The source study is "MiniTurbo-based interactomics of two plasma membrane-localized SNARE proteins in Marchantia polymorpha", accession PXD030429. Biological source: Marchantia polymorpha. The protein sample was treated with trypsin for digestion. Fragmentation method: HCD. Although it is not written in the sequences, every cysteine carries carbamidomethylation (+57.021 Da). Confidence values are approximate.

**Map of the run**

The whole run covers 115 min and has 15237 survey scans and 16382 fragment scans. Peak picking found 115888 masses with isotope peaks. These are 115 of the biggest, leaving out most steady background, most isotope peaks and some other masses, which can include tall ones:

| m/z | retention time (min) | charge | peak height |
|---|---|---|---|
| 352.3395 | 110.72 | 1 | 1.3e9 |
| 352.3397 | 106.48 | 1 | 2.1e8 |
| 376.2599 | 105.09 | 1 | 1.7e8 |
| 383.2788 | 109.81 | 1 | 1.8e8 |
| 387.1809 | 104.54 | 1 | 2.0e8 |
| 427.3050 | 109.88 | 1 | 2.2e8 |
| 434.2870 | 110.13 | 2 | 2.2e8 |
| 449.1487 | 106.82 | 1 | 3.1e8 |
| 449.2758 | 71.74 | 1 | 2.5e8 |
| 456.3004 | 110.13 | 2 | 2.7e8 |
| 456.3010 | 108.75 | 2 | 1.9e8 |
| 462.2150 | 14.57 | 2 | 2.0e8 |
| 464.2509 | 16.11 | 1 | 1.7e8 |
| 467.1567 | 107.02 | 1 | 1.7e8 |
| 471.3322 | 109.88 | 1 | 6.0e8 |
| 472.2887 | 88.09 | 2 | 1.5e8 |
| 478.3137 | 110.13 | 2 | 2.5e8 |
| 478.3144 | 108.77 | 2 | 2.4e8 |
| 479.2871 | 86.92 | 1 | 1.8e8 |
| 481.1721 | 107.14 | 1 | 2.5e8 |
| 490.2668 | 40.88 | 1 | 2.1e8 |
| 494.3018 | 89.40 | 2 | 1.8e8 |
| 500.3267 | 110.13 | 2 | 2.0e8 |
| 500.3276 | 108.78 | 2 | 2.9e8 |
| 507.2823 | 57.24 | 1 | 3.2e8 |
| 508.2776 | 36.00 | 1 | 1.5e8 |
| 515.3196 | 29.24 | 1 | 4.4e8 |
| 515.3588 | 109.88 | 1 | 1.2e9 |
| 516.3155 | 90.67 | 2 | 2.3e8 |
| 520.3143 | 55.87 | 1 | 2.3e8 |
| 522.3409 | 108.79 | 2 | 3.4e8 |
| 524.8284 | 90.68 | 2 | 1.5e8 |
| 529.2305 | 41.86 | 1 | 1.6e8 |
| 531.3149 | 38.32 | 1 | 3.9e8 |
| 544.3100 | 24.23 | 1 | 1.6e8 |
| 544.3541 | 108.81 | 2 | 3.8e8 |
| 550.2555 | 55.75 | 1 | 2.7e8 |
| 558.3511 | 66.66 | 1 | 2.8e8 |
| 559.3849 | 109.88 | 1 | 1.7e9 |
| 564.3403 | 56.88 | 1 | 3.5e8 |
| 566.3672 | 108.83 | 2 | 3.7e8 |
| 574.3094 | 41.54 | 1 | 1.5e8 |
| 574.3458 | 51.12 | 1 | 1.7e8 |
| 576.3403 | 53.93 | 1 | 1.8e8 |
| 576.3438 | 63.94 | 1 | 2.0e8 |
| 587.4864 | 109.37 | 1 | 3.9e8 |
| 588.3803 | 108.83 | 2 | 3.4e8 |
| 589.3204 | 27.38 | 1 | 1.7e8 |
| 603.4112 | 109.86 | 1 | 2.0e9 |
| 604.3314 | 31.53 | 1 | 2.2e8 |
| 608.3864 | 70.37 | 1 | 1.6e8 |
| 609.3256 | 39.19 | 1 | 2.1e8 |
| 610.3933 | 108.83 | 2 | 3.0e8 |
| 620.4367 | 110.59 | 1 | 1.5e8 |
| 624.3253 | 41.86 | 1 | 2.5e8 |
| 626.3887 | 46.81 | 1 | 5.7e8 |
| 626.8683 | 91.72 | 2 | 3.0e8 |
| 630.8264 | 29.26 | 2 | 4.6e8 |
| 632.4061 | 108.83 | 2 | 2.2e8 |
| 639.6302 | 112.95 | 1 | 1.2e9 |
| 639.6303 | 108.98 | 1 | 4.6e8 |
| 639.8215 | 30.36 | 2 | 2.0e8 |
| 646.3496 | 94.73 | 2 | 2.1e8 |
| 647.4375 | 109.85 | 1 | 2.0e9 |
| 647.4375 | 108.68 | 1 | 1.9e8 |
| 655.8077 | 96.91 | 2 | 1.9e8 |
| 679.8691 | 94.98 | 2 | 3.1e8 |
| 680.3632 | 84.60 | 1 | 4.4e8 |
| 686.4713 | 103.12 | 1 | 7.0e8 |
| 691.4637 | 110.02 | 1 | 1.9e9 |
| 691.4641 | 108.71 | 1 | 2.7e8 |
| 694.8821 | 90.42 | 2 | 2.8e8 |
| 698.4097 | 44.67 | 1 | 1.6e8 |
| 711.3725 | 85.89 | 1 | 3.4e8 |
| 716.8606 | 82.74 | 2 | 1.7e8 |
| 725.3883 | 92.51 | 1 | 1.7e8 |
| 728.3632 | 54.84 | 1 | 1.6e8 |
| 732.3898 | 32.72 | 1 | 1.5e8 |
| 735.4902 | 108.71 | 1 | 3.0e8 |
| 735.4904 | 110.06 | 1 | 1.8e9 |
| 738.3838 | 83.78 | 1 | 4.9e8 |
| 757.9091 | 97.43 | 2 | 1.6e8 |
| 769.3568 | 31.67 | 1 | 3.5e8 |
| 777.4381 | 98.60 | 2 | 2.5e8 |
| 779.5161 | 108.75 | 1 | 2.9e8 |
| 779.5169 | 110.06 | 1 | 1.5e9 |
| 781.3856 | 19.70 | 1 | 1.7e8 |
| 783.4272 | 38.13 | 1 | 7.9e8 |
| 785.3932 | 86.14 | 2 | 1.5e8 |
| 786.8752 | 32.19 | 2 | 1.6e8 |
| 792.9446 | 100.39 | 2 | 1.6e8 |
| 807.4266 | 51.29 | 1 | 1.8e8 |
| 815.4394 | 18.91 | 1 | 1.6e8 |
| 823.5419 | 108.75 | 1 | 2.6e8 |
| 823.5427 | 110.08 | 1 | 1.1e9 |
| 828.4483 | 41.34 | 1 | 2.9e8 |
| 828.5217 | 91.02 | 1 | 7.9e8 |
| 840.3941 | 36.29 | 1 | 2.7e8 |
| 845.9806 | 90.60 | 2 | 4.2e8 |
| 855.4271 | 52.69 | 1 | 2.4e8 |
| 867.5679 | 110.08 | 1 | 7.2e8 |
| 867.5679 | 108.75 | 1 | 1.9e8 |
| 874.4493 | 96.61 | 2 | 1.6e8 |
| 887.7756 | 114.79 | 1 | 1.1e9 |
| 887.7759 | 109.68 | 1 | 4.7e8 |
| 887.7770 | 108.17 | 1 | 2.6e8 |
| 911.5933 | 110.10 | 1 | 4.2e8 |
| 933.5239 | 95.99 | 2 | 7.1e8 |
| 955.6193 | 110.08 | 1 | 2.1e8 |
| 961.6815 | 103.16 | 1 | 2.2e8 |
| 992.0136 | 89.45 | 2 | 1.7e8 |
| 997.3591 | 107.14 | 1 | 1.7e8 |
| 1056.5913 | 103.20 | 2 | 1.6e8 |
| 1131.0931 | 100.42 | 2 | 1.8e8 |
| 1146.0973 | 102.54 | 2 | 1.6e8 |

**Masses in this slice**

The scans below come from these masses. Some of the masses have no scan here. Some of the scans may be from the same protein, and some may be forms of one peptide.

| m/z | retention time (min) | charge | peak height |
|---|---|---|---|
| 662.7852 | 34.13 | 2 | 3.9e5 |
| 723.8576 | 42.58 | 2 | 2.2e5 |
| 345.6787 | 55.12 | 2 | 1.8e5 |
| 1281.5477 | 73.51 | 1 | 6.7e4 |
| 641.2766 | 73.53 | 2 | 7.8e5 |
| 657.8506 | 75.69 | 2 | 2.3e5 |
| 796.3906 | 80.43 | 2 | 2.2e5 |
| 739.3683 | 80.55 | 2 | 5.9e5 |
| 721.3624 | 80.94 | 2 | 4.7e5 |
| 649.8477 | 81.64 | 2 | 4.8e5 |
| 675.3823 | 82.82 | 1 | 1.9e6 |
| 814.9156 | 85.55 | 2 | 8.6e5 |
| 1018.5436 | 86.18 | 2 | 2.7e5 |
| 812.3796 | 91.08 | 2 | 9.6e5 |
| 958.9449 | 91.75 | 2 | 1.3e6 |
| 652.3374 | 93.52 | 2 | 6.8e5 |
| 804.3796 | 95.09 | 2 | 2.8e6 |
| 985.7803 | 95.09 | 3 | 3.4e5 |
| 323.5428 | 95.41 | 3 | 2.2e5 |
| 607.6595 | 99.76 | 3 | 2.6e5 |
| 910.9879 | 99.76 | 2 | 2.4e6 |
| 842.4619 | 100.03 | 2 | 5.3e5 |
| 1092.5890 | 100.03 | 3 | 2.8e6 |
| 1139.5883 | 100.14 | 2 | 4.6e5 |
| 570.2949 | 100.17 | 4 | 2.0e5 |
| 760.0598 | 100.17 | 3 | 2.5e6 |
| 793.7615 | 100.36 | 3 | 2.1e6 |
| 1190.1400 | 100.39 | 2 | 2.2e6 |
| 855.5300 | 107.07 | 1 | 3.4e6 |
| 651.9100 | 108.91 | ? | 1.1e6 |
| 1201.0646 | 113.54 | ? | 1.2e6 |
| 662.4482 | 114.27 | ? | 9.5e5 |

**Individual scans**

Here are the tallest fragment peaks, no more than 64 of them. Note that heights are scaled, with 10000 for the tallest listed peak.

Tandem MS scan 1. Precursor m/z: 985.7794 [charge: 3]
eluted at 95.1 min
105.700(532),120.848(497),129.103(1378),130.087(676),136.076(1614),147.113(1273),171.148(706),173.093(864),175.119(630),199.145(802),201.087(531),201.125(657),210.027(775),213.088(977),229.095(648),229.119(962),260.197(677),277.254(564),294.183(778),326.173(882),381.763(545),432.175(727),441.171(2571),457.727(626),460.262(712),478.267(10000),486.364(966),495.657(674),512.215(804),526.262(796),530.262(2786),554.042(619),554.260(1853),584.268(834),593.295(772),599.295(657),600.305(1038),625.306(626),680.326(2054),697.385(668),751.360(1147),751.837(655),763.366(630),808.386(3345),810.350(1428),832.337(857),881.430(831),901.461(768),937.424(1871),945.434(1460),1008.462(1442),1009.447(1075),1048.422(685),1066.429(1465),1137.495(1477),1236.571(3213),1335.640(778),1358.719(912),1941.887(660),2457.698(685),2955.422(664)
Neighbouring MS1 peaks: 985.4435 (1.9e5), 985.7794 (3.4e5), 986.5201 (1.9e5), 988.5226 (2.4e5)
Possible sequences:
  AGSTDGIDDYAPDGGNLVVEAEGASDPSFK selected as M+1 (98%)
From: NAD(P)-binding domain-containing protein (AXG93_960s1210, A0A176VIE5)
Peak labels:
147.113: y1
294.183: y2
478.267: y4
593.295: y5
680.326: y6
751.360: y7
808.386: y8
937.424: y9
1008.462: y10
1137.495: y11
1236.571: y12
1335.640: y13
432.175: b5
832.337: b9
1066.429: b11
129.103: y1-18
130.087: y1-17
460.262: y4-18
1941.887: y20-18
584.268: b7-18
1048.422: b11-18
171.148: int VV-28
173.093: int EA-28
199.145: int VV
201.087: int EA
201.125: int ID-28
213.088: int PD
229.095: int GGN
229.119: int ID
441.171: int PDGGN
554.260: int PDGGNL
136.076: imm. Y

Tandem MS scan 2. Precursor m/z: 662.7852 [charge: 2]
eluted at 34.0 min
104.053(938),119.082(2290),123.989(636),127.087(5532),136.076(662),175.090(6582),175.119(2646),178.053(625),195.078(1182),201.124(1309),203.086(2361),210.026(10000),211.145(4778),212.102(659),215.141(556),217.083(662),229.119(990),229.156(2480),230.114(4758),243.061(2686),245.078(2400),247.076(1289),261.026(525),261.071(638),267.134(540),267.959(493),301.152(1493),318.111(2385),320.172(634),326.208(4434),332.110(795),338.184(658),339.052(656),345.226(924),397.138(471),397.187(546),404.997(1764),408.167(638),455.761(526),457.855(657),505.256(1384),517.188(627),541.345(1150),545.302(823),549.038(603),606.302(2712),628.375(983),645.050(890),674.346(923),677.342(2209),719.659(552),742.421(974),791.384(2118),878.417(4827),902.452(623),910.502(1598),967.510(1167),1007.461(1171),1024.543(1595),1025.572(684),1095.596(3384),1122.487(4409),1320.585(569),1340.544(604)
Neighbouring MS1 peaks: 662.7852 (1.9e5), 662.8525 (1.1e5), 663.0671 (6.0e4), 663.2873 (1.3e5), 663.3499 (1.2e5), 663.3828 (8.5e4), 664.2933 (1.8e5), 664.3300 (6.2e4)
Possible sequences:
  AMDESNATCGLR (99%)
From: Fructose-bisphosphate aldolase (AXG93_4542s1060, A0A176W271)
Peak labels:
175.119: y1
345.226: y3
505.256: y4
606.302: y5
677.342: y6
791.384: y7
878.417: y8
1007.461: y9
1122.487: y10
203.086: b2
318.111: b3
175.090: a2
332.110: int DES
104.053: imm. M

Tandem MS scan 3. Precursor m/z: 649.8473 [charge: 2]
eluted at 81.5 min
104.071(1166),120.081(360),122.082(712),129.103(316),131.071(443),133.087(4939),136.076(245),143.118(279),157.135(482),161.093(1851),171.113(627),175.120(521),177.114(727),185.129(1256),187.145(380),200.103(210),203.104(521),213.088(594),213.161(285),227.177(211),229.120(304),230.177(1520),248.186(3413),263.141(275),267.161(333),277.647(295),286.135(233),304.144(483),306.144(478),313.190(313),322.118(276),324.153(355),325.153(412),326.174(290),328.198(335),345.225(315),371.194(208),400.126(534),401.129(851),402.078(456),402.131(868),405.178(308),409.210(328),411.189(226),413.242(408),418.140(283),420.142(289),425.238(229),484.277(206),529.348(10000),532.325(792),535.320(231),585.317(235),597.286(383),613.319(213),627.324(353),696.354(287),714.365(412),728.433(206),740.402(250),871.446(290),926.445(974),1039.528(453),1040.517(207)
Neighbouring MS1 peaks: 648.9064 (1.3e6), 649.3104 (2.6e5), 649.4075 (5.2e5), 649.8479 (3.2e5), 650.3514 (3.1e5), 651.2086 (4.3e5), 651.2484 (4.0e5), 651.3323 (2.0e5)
Possible sequences:
  LAVEAETPDLVAA (90%)
From: PCI domain-containing protein (AXG93_3472s1100, A0A176WPN3)
Peak labels:
161.093: y2
585.317: y6
185.129: b2
413.242: b4
484.277: b5
613.319: b6
714.365: b7
926.445: b9
1039.528: b10
696.354: b7-18
157.135: a2

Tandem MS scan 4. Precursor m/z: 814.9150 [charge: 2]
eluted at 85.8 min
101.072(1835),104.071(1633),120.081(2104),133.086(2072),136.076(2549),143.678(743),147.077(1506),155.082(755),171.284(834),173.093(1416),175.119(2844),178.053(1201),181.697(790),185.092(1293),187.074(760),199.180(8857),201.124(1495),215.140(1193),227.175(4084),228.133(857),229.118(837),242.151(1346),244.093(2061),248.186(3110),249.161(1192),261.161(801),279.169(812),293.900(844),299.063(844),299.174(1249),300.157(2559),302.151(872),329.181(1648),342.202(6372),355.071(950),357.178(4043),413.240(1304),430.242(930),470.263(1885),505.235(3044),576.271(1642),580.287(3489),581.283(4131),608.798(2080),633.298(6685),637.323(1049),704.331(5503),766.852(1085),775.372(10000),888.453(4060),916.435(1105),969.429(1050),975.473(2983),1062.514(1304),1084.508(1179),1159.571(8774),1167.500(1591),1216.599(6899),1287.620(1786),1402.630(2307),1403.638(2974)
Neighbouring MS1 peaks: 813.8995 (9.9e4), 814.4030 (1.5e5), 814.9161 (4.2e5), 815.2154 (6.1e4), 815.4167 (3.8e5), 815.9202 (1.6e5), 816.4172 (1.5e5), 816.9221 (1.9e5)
Possible sequences:
  ILDAGPSSLAAGAGGSER (99%)
From: Glycosyltransferase (Mp_4g17000, A0AAF6BAQ0)
Peak labels:
175.119: y1
505.235: y5
576.271: y6
633.298: y7
704.331: y8
775.372: y9
888.453: y10
975.473: y11
1062.514: y12
1159.571: y13
580.287: y13^2
1216.599: y14
608.798: y14^2
1287.620: y15
1402.630: y16
227.175: b2
342.202: b3
413.240: b4
470.263: b5
199.180: a2
155.082: int GP
185.092: int PS
201.124: int SL
229.118: int LD
244.093: int DAG
300.157: int LDA
357.178: int LDAG
1403.638: y16+i

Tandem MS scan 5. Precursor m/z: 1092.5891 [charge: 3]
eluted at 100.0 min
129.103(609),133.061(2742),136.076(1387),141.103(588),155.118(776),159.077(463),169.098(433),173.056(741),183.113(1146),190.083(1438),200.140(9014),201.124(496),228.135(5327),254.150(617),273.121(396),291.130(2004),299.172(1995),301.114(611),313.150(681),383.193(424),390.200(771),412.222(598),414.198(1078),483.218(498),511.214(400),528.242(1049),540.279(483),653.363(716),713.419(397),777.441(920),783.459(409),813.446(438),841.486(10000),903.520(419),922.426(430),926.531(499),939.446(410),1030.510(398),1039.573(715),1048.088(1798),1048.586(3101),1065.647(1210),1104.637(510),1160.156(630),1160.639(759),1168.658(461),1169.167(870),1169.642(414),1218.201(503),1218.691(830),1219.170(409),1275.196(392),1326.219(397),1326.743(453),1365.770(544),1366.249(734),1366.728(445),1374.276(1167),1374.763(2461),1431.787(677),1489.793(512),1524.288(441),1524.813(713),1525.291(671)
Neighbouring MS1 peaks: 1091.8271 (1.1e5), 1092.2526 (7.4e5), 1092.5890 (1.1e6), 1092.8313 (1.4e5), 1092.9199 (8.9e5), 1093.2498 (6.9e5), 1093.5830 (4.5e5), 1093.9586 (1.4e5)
Possible sequences: not identified

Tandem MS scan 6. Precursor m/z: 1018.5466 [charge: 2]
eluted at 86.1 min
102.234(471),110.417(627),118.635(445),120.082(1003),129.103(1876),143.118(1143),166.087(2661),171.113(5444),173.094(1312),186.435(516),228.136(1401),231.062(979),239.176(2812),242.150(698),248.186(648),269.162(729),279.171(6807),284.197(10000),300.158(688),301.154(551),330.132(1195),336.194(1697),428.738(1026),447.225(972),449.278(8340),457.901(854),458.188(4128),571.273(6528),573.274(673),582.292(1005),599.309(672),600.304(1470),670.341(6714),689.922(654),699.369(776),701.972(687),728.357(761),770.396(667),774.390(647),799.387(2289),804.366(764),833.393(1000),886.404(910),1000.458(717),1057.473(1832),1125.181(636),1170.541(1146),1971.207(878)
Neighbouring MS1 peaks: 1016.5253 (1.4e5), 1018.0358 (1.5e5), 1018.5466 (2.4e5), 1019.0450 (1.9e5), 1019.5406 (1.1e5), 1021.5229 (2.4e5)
Possible sequences: no peptide assigned

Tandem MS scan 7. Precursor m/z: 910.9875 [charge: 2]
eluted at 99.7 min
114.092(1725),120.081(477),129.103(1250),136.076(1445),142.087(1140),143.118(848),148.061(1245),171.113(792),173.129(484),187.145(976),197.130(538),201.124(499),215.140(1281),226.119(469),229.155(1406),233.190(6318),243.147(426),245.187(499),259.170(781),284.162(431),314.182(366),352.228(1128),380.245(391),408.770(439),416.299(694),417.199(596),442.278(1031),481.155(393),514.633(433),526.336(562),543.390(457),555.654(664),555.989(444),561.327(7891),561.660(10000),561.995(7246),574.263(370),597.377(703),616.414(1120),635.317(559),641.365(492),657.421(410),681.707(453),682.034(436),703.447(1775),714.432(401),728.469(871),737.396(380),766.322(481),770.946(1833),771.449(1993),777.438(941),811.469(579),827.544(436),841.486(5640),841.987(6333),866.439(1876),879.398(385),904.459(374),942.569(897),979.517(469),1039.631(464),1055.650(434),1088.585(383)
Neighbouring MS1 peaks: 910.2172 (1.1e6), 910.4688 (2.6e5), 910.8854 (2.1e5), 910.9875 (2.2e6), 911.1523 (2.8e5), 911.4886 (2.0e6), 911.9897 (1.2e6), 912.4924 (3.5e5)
Possible sequences:
  LTSDYDALDVANKIGII (90%)
From: Large ribosomal subunit protein uL23 N-terminal domain-containing protein (AXG93_773s1900, A0A176WA95)
Peak labels:
245.187: y2
543.390: y5
657.421: y6
728.469: y7
827.544: y8
942.569: y9
1055.650: y10
215.140: b2
417.199: b4
766.322: b7
879.398: b8
114.092: y1-18
197.130: b2-18
284.162: b3-18
187.145: a2
136.076: imm. Y

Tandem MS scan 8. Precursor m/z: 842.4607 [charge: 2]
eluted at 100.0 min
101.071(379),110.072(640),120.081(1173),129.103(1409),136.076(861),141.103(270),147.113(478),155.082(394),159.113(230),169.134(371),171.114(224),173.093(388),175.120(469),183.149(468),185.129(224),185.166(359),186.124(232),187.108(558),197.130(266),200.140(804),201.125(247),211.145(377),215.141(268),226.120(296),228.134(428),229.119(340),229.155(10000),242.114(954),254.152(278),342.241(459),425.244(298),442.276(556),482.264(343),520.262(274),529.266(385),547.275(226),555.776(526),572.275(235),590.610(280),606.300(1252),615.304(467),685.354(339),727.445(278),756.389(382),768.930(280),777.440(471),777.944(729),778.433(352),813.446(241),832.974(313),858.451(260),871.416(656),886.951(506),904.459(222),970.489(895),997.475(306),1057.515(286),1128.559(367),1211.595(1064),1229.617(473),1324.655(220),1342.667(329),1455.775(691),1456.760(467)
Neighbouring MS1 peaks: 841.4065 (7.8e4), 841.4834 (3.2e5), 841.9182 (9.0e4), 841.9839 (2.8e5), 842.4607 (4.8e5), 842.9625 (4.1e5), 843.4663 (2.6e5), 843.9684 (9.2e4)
Possible sequences:
  KADEQLADVSATLLPL (99%)
From: Ribosomal protein L13a (AXG93_406s1550, A0A176VC95)
Peak labels:
229.155: y2
342.241: y3
200.140: b2
572.275: b5
685.354: b6
756.389: b7
871.416: b8
970.489: b9
1057.515: b10
529.266: b10^2
1128.559: b11
1229.617: b12
615.304: b12^2
1455.775: b14
211.145: y2-18
520.262: b10-18^2
555.776: b11-18^2
1211.595: b12-18
606.300: b12-18^2
155.082: int AT-18
159.113: int VS-28
173.093: int AT
185.129: int LA
187.108: int VS
197.130: int TL-18
215.141: int TL
101.071: imm. Q

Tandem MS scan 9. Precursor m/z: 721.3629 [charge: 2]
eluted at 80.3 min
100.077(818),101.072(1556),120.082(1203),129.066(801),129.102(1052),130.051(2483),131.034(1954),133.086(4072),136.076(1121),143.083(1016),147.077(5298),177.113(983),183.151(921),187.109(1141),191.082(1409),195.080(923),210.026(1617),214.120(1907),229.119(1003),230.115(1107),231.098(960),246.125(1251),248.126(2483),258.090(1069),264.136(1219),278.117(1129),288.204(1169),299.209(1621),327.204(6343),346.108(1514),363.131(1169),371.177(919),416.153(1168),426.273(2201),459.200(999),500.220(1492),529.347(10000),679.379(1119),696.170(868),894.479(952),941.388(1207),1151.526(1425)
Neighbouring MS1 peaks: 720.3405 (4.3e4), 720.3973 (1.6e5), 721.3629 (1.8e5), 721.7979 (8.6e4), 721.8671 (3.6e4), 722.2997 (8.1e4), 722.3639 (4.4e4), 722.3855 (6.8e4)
Possible sequences: no reliable match

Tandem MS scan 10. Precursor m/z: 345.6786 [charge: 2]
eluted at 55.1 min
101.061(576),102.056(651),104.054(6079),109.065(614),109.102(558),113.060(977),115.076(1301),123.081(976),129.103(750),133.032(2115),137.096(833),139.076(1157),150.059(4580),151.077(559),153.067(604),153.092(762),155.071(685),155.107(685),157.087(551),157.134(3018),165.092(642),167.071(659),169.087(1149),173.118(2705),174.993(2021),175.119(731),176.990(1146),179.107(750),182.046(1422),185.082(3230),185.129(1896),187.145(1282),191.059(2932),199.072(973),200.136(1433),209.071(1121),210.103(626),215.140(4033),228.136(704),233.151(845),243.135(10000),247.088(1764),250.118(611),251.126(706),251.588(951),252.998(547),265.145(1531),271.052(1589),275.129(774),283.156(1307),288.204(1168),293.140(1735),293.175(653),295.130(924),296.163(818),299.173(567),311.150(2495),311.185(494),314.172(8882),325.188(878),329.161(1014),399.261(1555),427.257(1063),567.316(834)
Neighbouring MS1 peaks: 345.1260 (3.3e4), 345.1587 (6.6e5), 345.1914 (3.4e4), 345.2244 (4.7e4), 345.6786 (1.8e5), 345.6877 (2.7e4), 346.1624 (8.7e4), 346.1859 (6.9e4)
Possible sequences: unknown

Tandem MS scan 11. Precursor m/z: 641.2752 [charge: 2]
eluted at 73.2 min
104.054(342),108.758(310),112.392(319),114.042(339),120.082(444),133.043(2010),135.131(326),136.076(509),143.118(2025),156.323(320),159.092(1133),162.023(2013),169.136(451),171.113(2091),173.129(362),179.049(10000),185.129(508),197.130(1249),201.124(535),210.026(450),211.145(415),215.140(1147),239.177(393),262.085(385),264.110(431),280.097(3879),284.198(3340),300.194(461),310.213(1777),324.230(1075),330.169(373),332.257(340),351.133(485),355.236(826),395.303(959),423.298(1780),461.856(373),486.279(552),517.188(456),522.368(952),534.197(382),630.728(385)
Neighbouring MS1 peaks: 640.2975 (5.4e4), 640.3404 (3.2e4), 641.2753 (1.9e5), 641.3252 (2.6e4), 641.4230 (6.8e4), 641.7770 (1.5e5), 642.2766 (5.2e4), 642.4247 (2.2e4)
Possible sequences:
  GILAMDESNATC (99%)
From: Fructose-bisphosphate aldolase (AXG93_4542s1060, A0A176W271)
Peak labels:
179.049: y1
280.097: y2
351.133: y3
171.113: b2
284.198: b3
355.236: b4
486.279: b5
262.085: y2-18
534.197: y5-18
143.118: a2
185.129: int LA
104.054: imm. M
133.043: imm. C(cam)

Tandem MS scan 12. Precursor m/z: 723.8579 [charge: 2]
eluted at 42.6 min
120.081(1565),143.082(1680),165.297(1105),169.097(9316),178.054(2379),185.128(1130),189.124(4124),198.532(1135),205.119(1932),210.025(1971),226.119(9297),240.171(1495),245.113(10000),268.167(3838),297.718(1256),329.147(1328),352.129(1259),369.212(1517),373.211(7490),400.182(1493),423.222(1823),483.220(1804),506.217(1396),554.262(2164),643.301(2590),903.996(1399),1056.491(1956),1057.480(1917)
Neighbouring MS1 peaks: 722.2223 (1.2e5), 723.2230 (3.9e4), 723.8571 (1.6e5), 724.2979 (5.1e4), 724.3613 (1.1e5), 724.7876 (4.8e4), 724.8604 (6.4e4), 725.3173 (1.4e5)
Possible sequences:
  AAADATAAATTGTPAVS (90%)
From: methionine--tRNA ligase (Mp_6g20530, A0AAF6BU74)
Peak labels:
205.119: y2
373.211: y4
143.082: b2
329.147: b4
400.182: b5
643.301: b8
483.220: b6-18
554.262: b7-18
1056.491: b13-18
268.167: int PAV
369.212: int TPAV

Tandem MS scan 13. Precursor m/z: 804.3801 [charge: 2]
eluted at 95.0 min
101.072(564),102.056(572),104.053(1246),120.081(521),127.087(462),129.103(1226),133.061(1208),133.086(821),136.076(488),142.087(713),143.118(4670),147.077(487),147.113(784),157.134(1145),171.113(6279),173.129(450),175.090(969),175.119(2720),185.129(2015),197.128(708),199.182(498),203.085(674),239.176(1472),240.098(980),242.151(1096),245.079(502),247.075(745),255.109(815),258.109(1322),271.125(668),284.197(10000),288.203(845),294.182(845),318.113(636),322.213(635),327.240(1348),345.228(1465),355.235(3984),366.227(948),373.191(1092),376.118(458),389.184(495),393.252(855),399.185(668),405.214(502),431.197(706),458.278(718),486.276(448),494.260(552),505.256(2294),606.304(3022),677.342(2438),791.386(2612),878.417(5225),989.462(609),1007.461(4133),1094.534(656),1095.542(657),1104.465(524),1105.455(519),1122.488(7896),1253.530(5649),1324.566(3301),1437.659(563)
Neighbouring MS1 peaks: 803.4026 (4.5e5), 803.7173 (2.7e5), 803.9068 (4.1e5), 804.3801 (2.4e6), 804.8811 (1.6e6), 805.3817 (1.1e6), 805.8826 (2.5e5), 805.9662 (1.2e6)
Against scan 2, this peptide measures about 283.19 Da heavier. Shared peaks include scan 2's y3, y4, y5, y6, y7, y8, y9 and y10. Shifted by that mass: that scan's b2 to 486.276 (b5 here).
Possible sequences:
  GILAMDESNATCGLR (99%)
From: Fructose-bisphosphate aldolase (AXG93_4542s1060, A0A176W271)
Peak labels:
175.119: y1
288.203: y2
345.228: y3
505.256: y4
606.304: y5
677.342: y6
791.386: y7
878.417: y8
1007.461: y9
1122.488: y10
1253.530: y11
1324.566: y12
1437.659: y13
171.113: b2
284.197: b3
355.235: b4
486.276: b5
431.197: y8-17^2
1105.455: y10-17
143.118: a2
327.240: a4
458.278: a5
157.134: int LA-28
175.090: int AM-28
185.129: int LA
203.085: int AM
245.079: int DE
247.075: int MD
318.113: int AMD
376.118: int MDE
102.056: imm. E
104.053: imm. M

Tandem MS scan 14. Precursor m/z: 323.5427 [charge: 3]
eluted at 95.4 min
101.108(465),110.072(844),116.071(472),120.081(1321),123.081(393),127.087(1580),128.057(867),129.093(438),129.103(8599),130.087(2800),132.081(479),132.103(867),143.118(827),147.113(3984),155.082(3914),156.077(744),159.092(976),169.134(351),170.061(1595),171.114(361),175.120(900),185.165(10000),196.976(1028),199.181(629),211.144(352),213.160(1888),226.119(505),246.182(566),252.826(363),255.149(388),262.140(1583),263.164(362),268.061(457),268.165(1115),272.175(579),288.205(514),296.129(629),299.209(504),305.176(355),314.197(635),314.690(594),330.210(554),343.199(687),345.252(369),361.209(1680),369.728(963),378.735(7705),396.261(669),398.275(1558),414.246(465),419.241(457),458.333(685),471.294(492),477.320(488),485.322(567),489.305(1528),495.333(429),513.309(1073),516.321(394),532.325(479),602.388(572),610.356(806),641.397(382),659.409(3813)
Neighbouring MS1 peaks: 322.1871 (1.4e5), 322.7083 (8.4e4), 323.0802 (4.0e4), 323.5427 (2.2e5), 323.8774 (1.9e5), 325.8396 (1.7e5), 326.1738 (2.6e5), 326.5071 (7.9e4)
Possible sequences:
  IVPGIKVDK (99%)
From: Fructose-bisphosphate aldolase (AXG93_4542s1060, A0A176W271)
Peak labels:
147.113: y1
262.140: y2
361.209: y3
489.305: y4
602.388: y5
659.409: y6
330.210: y6^2
378.735: y7^2
252.826: y7^3
213.160: b2
129.103: y1-18
130.087: y1-17
343.199: y3-18
471.294: y4-18
641.397: y6-18
369.728: y7-18^2
185.165: a2
127.087: int PG-28
143.118: int GI-28
155.082: int PG
171.114: int GI
268.165: int PGI
299.209: int GIK
396.261: int PGIK
398.275: int GIKV
495.333: int PGIKV
610.356: int PGIKVD
101.108: imm. K

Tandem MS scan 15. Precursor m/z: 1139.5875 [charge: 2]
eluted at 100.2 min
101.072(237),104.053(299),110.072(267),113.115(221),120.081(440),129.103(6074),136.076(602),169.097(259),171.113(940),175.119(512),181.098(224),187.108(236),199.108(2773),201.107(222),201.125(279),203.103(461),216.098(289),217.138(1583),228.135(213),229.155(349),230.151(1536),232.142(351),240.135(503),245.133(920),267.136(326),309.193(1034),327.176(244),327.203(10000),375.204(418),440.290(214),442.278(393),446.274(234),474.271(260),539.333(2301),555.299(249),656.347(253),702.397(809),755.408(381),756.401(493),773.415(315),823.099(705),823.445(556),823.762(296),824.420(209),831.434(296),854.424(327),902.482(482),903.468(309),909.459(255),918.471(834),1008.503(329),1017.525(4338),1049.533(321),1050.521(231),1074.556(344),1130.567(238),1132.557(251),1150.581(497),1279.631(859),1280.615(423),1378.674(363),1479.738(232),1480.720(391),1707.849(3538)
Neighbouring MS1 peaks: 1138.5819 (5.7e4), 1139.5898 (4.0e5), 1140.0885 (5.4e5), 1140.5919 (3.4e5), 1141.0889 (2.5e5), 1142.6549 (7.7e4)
Possible sequences:
  MIPTKPMTVETFAEYPPLGR (99%)
From: Tr-type G domain-containing protein (AXG93_977s1010, A0A176WBQ9)
Peak labels:
175.119: y1
232.142: y2
442.278: y4
539.333: y5
702.397: y6
831.434: y7
902.482: y8
1049.533: y9
1150.581: y10
1279.631: y11
1479.738: y13
1707.849: y15
854.424: y15^2
918.471: y16^2
1017.525: y18^2
245.133: b2
909.459: y16-18^2
1008.503: y18-18^2
217.138: a2
1130.567: prec-18^2
309.193: int PTK-18
327.203: int PTK
440.290: int IPTK
555.299: int PTKPM
656.347: int PTKPMT
104.053: imm. M
120.081: imm. F
136.076: imm. Y

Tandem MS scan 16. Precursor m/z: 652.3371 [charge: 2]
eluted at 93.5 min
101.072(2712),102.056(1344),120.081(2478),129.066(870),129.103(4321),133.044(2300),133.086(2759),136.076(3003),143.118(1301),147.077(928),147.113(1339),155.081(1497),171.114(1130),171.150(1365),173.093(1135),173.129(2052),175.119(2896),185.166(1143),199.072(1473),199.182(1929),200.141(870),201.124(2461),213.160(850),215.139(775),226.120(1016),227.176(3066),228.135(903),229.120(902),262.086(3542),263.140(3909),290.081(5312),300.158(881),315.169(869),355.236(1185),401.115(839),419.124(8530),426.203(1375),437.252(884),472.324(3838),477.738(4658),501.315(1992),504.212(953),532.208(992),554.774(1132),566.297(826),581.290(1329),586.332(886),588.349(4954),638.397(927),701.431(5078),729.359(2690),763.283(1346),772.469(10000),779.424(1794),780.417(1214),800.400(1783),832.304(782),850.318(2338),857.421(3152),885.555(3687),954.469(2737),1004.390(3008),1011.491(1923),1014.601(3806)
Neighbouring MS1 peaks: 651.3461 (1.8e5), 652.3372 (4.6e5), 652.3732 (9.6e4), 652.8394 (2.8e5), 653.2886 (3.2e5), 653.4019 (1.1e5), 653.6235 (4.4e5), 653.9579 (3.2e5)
Possible sequences:
  CEEIALSGGLVR (99%)
From: Ribosomal protein L13a (AXG93_406s1550, A0A176VC95)
Peak labels:
175.119: y1
501.315: y5
588.349: y6
701.431: y7
772.469: y8
885.555: y9
1014.601: y10
290.081: b2
419.124: b3
532.208: b4
401.115: b3-18
133.044: a1
262.086: a2
504.212: a4
228.135: int GGL
315.169: int LSGG
102.056: imm. E
Likely also present: SSDDRSDSPGPGAYEVYR, 3+, precursor 653.29. Ions: y3 437.252, y4 566.297, y5 729.359, b7 763.283, y6 800.400, b8 850.318, y7 857.421, y8 954.469, b10 1004.390, y9 1011.491

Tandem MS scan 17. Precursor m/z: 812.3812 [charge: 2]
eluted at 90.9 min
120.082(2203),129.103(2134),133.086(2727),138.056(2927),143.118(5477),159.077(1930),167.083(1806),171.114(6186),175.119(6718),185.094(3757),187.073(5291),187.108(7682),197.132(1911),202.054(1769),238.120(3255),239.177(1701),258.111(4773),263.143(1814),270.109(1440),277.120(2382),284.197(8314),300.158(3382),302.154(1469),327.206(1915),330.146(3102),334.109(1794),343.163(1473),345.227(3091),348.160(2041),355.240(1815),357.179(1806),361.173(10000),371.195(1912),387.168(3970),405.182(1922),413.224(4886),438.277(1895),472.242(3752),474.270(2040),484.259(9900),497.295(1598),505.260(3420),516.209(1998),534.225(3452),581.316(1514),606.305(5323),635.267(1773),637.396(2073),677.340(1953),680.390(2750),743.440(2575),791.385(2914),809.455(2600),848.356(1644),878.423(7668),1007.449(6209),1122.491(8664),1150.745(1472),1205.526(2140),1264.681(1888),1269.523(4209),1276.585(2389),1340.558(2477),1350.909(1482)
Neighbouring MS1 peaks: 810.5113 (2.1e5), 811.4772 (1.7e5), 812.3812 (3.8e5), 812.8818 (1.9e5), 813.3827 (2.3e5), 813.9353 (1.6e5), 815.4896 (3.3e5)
Relative to scan 13, this peptide measures about 16.00 Da heavier. Shared peaks include scan 13's y3, y4, y5, y6, y7, y8, y9 and y10. Shifted by that mass: scan 13's y11 to 1269.523, y12 to 1340.558.
Possible sequences:
  GILAM[+15.9949]DESNATCGLR (99%)
From: Fructose-bisphosphate aldolase (AXG93_4542s1060, A0A176W271)
Peak labels:
175.119: y1
345.227: y3
505.260: y4
606.305: y5
677.340: y6
791.385: y7
878.423: y8
1007.449: y9
1122.491: y10
1269.523: y11
635.267: y11^2
1340.558: y12
171.114: b2
284.197: b3
355.240: b4
1205.526: y11-64
484.259: b5-18
143.118: a2
334.109: int AM[+15.9949]D

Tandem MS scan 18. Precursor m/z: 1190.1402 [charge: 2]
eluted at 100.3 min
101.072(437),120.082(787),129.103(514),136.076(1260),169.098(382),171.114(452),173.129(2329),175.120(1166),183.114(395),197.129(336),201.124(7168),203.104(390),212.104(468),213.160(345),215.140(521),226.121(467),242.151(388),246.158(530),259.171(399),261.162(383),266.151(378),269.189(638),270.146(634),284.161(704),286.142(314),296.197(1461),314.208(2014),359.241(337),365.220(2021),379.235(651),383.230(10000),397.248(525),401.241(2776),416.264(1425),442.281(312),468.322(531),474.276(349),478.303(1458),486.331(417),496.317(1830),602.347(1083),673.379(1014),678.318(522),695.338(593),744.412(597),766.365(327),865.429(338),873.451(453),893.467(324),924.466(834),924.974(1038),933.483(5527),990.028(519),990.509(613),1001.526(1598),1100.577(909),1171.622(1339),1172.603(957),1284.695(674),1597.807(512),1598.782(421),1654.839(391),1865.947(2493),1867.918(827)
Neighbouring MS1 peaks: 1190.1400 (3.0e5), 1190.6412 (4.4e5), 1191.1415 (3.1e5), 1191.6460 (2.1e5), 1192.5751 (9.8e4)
Possible sequences:
  TVISIPNGPSELAVQEAAWGLAR (99%)
From: Fructose-bisphosphate aldolase (AXG93_4542s1060, A0A176W271)
Peak labels:
175.120: y1
246.158: y2
359.241: y3
416.264: y4
602.347: y5
673.379: y6
744.412: y7
873.451: y8
1001.526: y9
1100.577: y10
1171.622: y11
1284.695: y12
1597.807: y15
1654.839: y16
1865.947: y18
933.483: y18^2
990.028: y19^2
201.124: b2
314.208: b3
401.241: b4
924.466: y18-18^2
924.974: y18-17^2
183.114: b2-18
296.197: b3-18
383.230: b4-18
496.317: b5-18
173.129: a2
171.114: int AV
212.104: int PN
213.160: int VI
242.151: int GLA
101.072: imm. Q

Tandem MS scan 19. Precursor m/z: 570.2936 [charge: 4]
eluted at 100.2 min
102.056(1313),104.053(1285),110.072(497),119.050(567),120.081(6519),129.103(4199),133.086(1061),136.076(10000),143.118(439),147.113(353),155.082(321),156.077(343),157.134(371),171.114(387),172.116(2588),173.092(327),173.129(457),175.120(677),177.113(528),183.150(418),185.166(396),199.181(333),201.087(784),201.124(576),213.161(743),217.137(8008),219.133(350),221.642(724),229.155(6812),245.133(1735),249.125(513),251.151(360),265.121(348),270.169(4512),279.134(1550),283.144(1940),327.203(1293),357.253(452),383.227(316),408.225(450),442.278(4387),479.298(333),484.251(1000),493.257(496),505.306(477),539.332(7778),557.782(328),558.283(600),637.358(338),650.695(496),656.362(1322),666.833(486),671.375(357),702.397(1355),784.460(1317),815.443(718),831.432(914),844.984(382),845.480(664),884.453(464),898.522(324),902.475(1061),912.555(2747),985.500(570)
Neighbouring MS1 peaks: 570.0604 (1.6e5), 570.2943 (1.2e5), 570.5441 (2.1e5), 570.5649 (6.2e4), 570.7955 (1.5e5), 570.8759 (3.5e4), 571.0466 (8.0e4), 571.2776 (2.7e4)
The same neutral mass as scan 15, in a different charge state and at about the same time. The peaks in common include that scan's b2, y1, y4, y5, y6, y7 and y8.
Possible sequences:
  MIPTKPMTVETFAEYPPLGR (90%)
From: Tr-type G domain-containing protein (AXG93_977s1010, A0A176WBQ9)
Peak labels:
175.120: y1
442.278: y4
221.642: y4^2
539.332: y5
270.169: y5^2
702.397: y6
831.432: y7
902.475: y8
245.133: b2
884.453: y8-18
217.137: a2
143.118: int LG-28
171.114: int LG
173.092: int AE-28
173.129: int TV-28
201.087: int AE
201.124: int TV
249.125: int TF
327.203: int PTK
102.056: imm. E
104.053: imm. M
120.081: imm. F
136.076: imm. Y

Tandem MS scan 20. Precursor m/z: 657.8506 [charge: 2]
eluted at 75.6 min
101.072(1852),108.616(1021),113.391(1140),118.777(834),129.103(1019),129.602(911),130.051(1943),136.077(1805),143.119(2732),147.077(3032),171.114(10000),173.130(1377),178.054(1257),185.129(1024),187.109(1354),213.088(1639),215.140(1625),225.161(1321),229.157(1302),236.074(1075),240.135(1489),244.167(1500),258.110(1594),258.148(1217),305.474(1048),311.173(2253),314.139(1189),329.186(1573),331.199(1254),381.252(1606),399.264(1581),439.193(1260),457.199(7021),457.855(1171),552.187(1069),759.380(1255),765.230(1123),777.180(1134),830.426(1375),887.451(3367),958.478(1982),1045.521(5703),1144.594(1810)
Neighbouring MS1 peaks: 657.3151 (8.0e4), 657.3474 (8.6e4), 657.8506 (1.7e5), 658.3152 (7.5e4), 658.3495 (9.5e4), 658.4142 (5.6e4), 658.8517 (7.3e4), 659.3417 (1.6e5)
Possible sequences:
  VAVSAGAVEEASPK (99%)
From: Elongation factor Ts, mitochondrial (EFTS, A0A176WAV9)
Peak labels:
244.167: y2
331.199: y3
830.426: y8
887.451: y9
1045.521: y11
1144.594: y12
171.114: b2
129.103: y1-18
143.119: a2
240.135: int AVS-18
258.148: int AVS
329.186: int AVSA

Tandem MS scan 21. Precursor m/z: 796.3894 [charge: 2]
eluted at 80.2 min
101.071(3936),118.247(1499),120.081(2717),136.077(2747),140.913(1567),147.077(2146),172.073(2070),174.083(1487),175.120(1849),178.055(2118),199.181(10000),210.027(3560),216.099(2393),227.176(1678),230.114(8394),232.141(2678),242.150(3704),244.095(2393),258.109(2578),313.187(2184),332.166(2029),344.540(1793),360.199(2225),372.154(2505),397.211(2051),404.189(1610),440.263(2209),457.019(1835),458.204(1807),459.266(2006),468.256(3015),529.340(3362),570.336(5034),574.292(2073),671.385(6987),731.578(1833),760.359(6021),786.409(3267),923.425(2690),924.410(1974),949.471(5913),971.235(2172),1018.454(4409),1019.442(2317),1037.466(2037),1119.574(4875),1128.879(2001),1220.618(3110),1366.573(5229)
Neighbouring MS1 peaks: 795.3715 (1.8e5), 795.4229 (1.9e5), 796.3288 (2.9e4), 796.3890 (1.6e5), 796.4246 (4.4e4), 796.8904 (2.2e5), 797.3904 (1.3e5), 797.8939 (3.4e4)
Possible sequences:
  NEQTGLYDTPVQAR (99%)
From: Small ribosomal subunit protein mS29 (Mp_1g12500, A0AAF6APE1)
Peak labels:
175.120: y1
570.336: y5
671.385: y6
786.409: y7
949.471: y8
1119.574: y10
1220.618: y11
244.095: b2
372.154: b3
216.099: a2
101.071: imm. Q
136.077: imm. Y

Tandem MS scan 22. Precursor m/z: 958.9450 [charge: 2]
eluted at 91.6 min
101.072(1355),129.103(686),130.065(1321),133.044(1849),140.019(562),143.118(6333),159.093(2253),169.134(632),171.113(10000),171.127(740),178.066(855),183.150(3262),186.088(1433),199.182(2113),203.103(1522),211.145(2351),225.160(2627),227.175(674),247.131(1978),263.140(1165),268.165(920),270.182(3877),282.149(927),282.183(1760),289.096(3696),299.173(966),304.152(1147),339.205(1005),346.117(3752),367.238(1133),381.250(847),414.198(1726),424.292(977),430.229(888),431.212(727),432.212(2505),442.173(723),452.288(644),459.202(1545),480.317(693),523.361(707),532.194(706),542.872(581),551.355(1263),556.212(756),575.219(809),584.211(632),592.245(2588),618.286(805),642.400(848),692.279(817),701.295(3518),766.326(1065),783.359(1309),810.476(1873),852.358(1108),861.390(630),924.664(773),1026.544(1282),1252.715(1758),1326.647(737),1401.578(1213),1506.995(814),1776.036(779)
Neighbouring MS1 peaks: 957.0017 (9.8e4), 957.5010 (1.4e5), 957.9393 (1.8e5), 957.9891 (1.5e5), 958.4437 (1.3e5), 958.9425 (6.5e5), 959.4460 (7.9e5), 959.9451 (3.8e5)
Possible sequences:
  GLVPLAGSNNESWCQGLD (99%)
From: Fructose-bisphosphate aldolase (AXG93_4542s1060, A0A176W271)
Peak labels:
247.131: y2
304.152: y3
432.212: y4
592.245: y5
171.113: b2
270.182: b3
367.238: b4
480.317: b5
551.355: b6
414.198: y4-18
575.219: y5-17
143.118: a2
523.361: a6
282.183: int PLA
299.173: int QGL
339.205: int PLAG
346.117: int CQG
381.250: int VPLA
459.202: int CQGL
101.072: imm. Q
133.044: imm. C(cam)
159.093: imm. W

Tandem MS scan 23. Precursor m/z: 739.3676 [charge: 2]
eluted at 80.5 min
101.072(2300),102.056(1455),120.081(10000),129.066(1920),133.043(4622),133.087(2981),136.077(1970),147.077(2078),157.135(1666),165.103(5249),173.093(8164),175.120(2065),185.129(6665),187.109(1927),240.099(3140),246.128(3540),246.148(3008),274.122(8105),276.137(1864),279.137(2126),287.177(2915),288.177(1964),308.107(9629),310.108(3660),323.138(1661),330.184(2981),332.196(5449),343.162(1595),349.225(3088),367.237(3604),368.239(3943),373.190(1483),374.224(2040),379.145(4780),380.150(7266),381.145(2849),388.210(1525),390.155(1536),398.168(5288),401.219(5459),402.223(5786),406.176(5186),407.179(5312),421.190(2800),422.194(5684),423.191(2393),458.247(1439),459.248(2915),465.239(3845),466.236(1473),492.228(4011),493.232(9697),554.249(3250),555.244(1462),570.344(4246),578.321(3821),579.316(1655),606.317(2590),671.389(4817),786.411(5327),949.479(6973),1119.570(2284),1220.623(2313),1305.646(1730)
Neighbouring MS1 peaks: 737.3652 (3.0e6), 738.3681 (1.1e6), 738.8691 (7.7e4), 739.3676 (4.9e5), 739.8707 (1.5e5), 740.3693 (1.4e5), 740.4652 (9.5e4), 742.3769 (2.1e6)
Compared with scan 21, the neutral mass is about 114.04 Da lighter. Shared peaks include that scan's y1, y5, y6, y7, y8, y10 and y11.
Possible sequences:
  EQTGLYDTPVQAR (99%)
From: Small ribosomal subunit protein mS29 (Mp_1g12500, A0AAF6APE1)
Peak labels:
175.120: y1
570.344: y5
671.389: y6
786.411: y7
949.479: y8
1119.570: y10
1220.623: y11
466.236: y8-18^2
240.099: b2-18
398.168: b4-18
102.056: a1
101.072: imm. Q
136.077: imm. Y

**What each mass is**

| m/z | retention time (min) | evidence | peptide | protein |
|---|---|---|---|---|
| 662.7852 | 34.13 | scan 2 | AMDESNATCGLR | Fructose-bisphosphate aldolase (A0A176W271) |
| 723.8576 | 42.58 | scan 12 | AAADATAAATTGTPAVS | methionine--tRNA ligase (A0AAF6BU74) |
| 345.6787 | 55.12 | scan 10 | unassigned | - |
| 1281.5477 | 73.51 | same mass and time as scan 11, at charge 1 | GILAMDESNATC | Fructose-bisphosphate aldolase (A0A176W271) |
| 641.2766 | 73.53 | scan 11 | GILAMDESNATC | Fructose-bisphosphate aldolase (A0A176W271) |
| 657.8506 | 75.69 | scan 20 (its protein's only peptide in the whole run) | VAVSAGAVEEASPK | EFTS (rests on one peptide) |
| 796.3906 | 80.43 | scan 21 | NEQTGLYDTPVQAR | Small ribosomal subunit protein mS29 (A0AAF6APE1) |
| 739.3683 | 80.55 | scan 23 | EQTGLYDTPVQAR | Small ribosomal subunit protein mS29 (A0AAF6APE1) |
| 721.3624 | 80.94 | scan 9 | unassigned | - |
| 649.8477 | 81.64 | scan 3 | LAVEAETPDLVAA | PCI domain-containing protein (A0A176WPN3) |
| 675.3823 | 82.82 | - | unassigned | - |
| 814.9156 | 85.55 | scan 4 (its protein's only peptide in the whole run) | ILDAGPSSLAAGAGGSER | Glycosyltransferase (A0AAF6BAQ0) (rests on one peptide) |
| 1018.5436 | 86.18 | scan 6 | unassigned | - |
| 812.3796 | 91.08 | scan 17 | GILAM[+15.9949]DESNATCGLR | Fructose-bisphosphate aldolase (A0A176W271) |
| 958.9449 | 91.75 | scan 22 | GLVPLAGSNNESWCQGLD | Fructose-bisphosphate aldolase (A0A176W271) |
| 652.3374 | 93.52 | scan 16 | CEEIALSGGLVR | Ribosomal protein L13a (A0A176VC95) |
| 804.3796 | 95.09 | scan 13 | GILAMDESNATCGLR | Fructose-bisphosphate aldolase (A0A176W271) |
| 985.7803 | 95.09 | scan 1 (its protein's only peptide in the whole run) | AGSTDGIDDYAPDGGNLVVEAEGASDPSFK selected as M+1 | NAD(P)-binding domain-containing protein (A0A176VIE5) (rests on one peptide) |
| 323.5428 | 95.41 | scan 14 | IVPGIKVDK | Fructose-bisphosphate aldolase (A0A176W271) |
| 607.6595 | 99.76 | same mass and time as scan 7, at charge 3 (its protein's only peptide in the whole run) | LTSDYDALDVANKIGII | Large ribosomal subunit protein uL23 N-terminal domain-containing protein (A0A176WA95) (rests on one peptide) |
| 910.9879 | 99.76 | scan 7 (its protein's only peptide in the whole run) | LTSDYDALDVANKIGII | Large ribosomal subunit protein uL23 N-terminal domain-containing protein (A0A176WA95) (rests on one peptide) |
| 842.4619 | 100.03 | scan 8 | KADEQLADVSATLLPL | Ribosomal protein L13a (A0A176VC95) |
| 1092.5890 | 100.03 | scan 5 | unassigned | - |
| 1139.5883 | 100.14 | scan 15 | MIPTKPMTVETFAEYPPLGR | Tr-type G domain-containing protein (A0A176WBQ9) |
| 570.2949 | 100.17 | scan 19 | MIPTKPMTVETFAEYPPLGR | Tr-type G domain-containing protein (A0A176WBQ9) |
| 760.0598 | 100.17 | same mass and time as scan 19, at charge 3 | MIPTKPMTVETFAEYPPLGR | Tr-type G domain-containing protein (A0A176WBQ9) |
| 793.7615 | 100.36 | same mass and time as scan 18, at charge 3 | TVISIPNGPSELAVQEAAWGLAR | Fructose-bisphosphate aldolase (A0A176W271) |
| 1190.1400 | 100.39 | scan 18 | TVISIPNGPSELAVQEAAWGLAR | Fructose-bisphosphate aldolase (A0A176W271) |
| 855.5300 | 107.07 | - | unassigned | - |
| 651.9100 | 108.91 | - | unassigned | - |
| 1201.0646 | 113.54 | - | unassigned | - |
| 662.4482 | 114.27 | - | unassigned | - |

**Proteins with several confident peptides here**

- Scans 2, 11, 13, 14, 17, 18 and 22: 6 peptides of Fructose-bisphosphate aldolase (AXG93_4542s1060, A0A176W271). These scans cover residues 68-82, 141-167 and 188-210 of its 398 residues.
- Scans 8 and 16: 2 peptides of Ribosomal protein L13a (AXG93_406s1550, A0A176VC95). These scans cover residues 43-54 and 189-204 of its 212 residues.
- Scans 21 and 23: 2 peptides of Small ribosomal subunit protein mS29 (Mp_1g12500, A0AAF6APE1). These scans cover residues 307-320 of its 531 residues.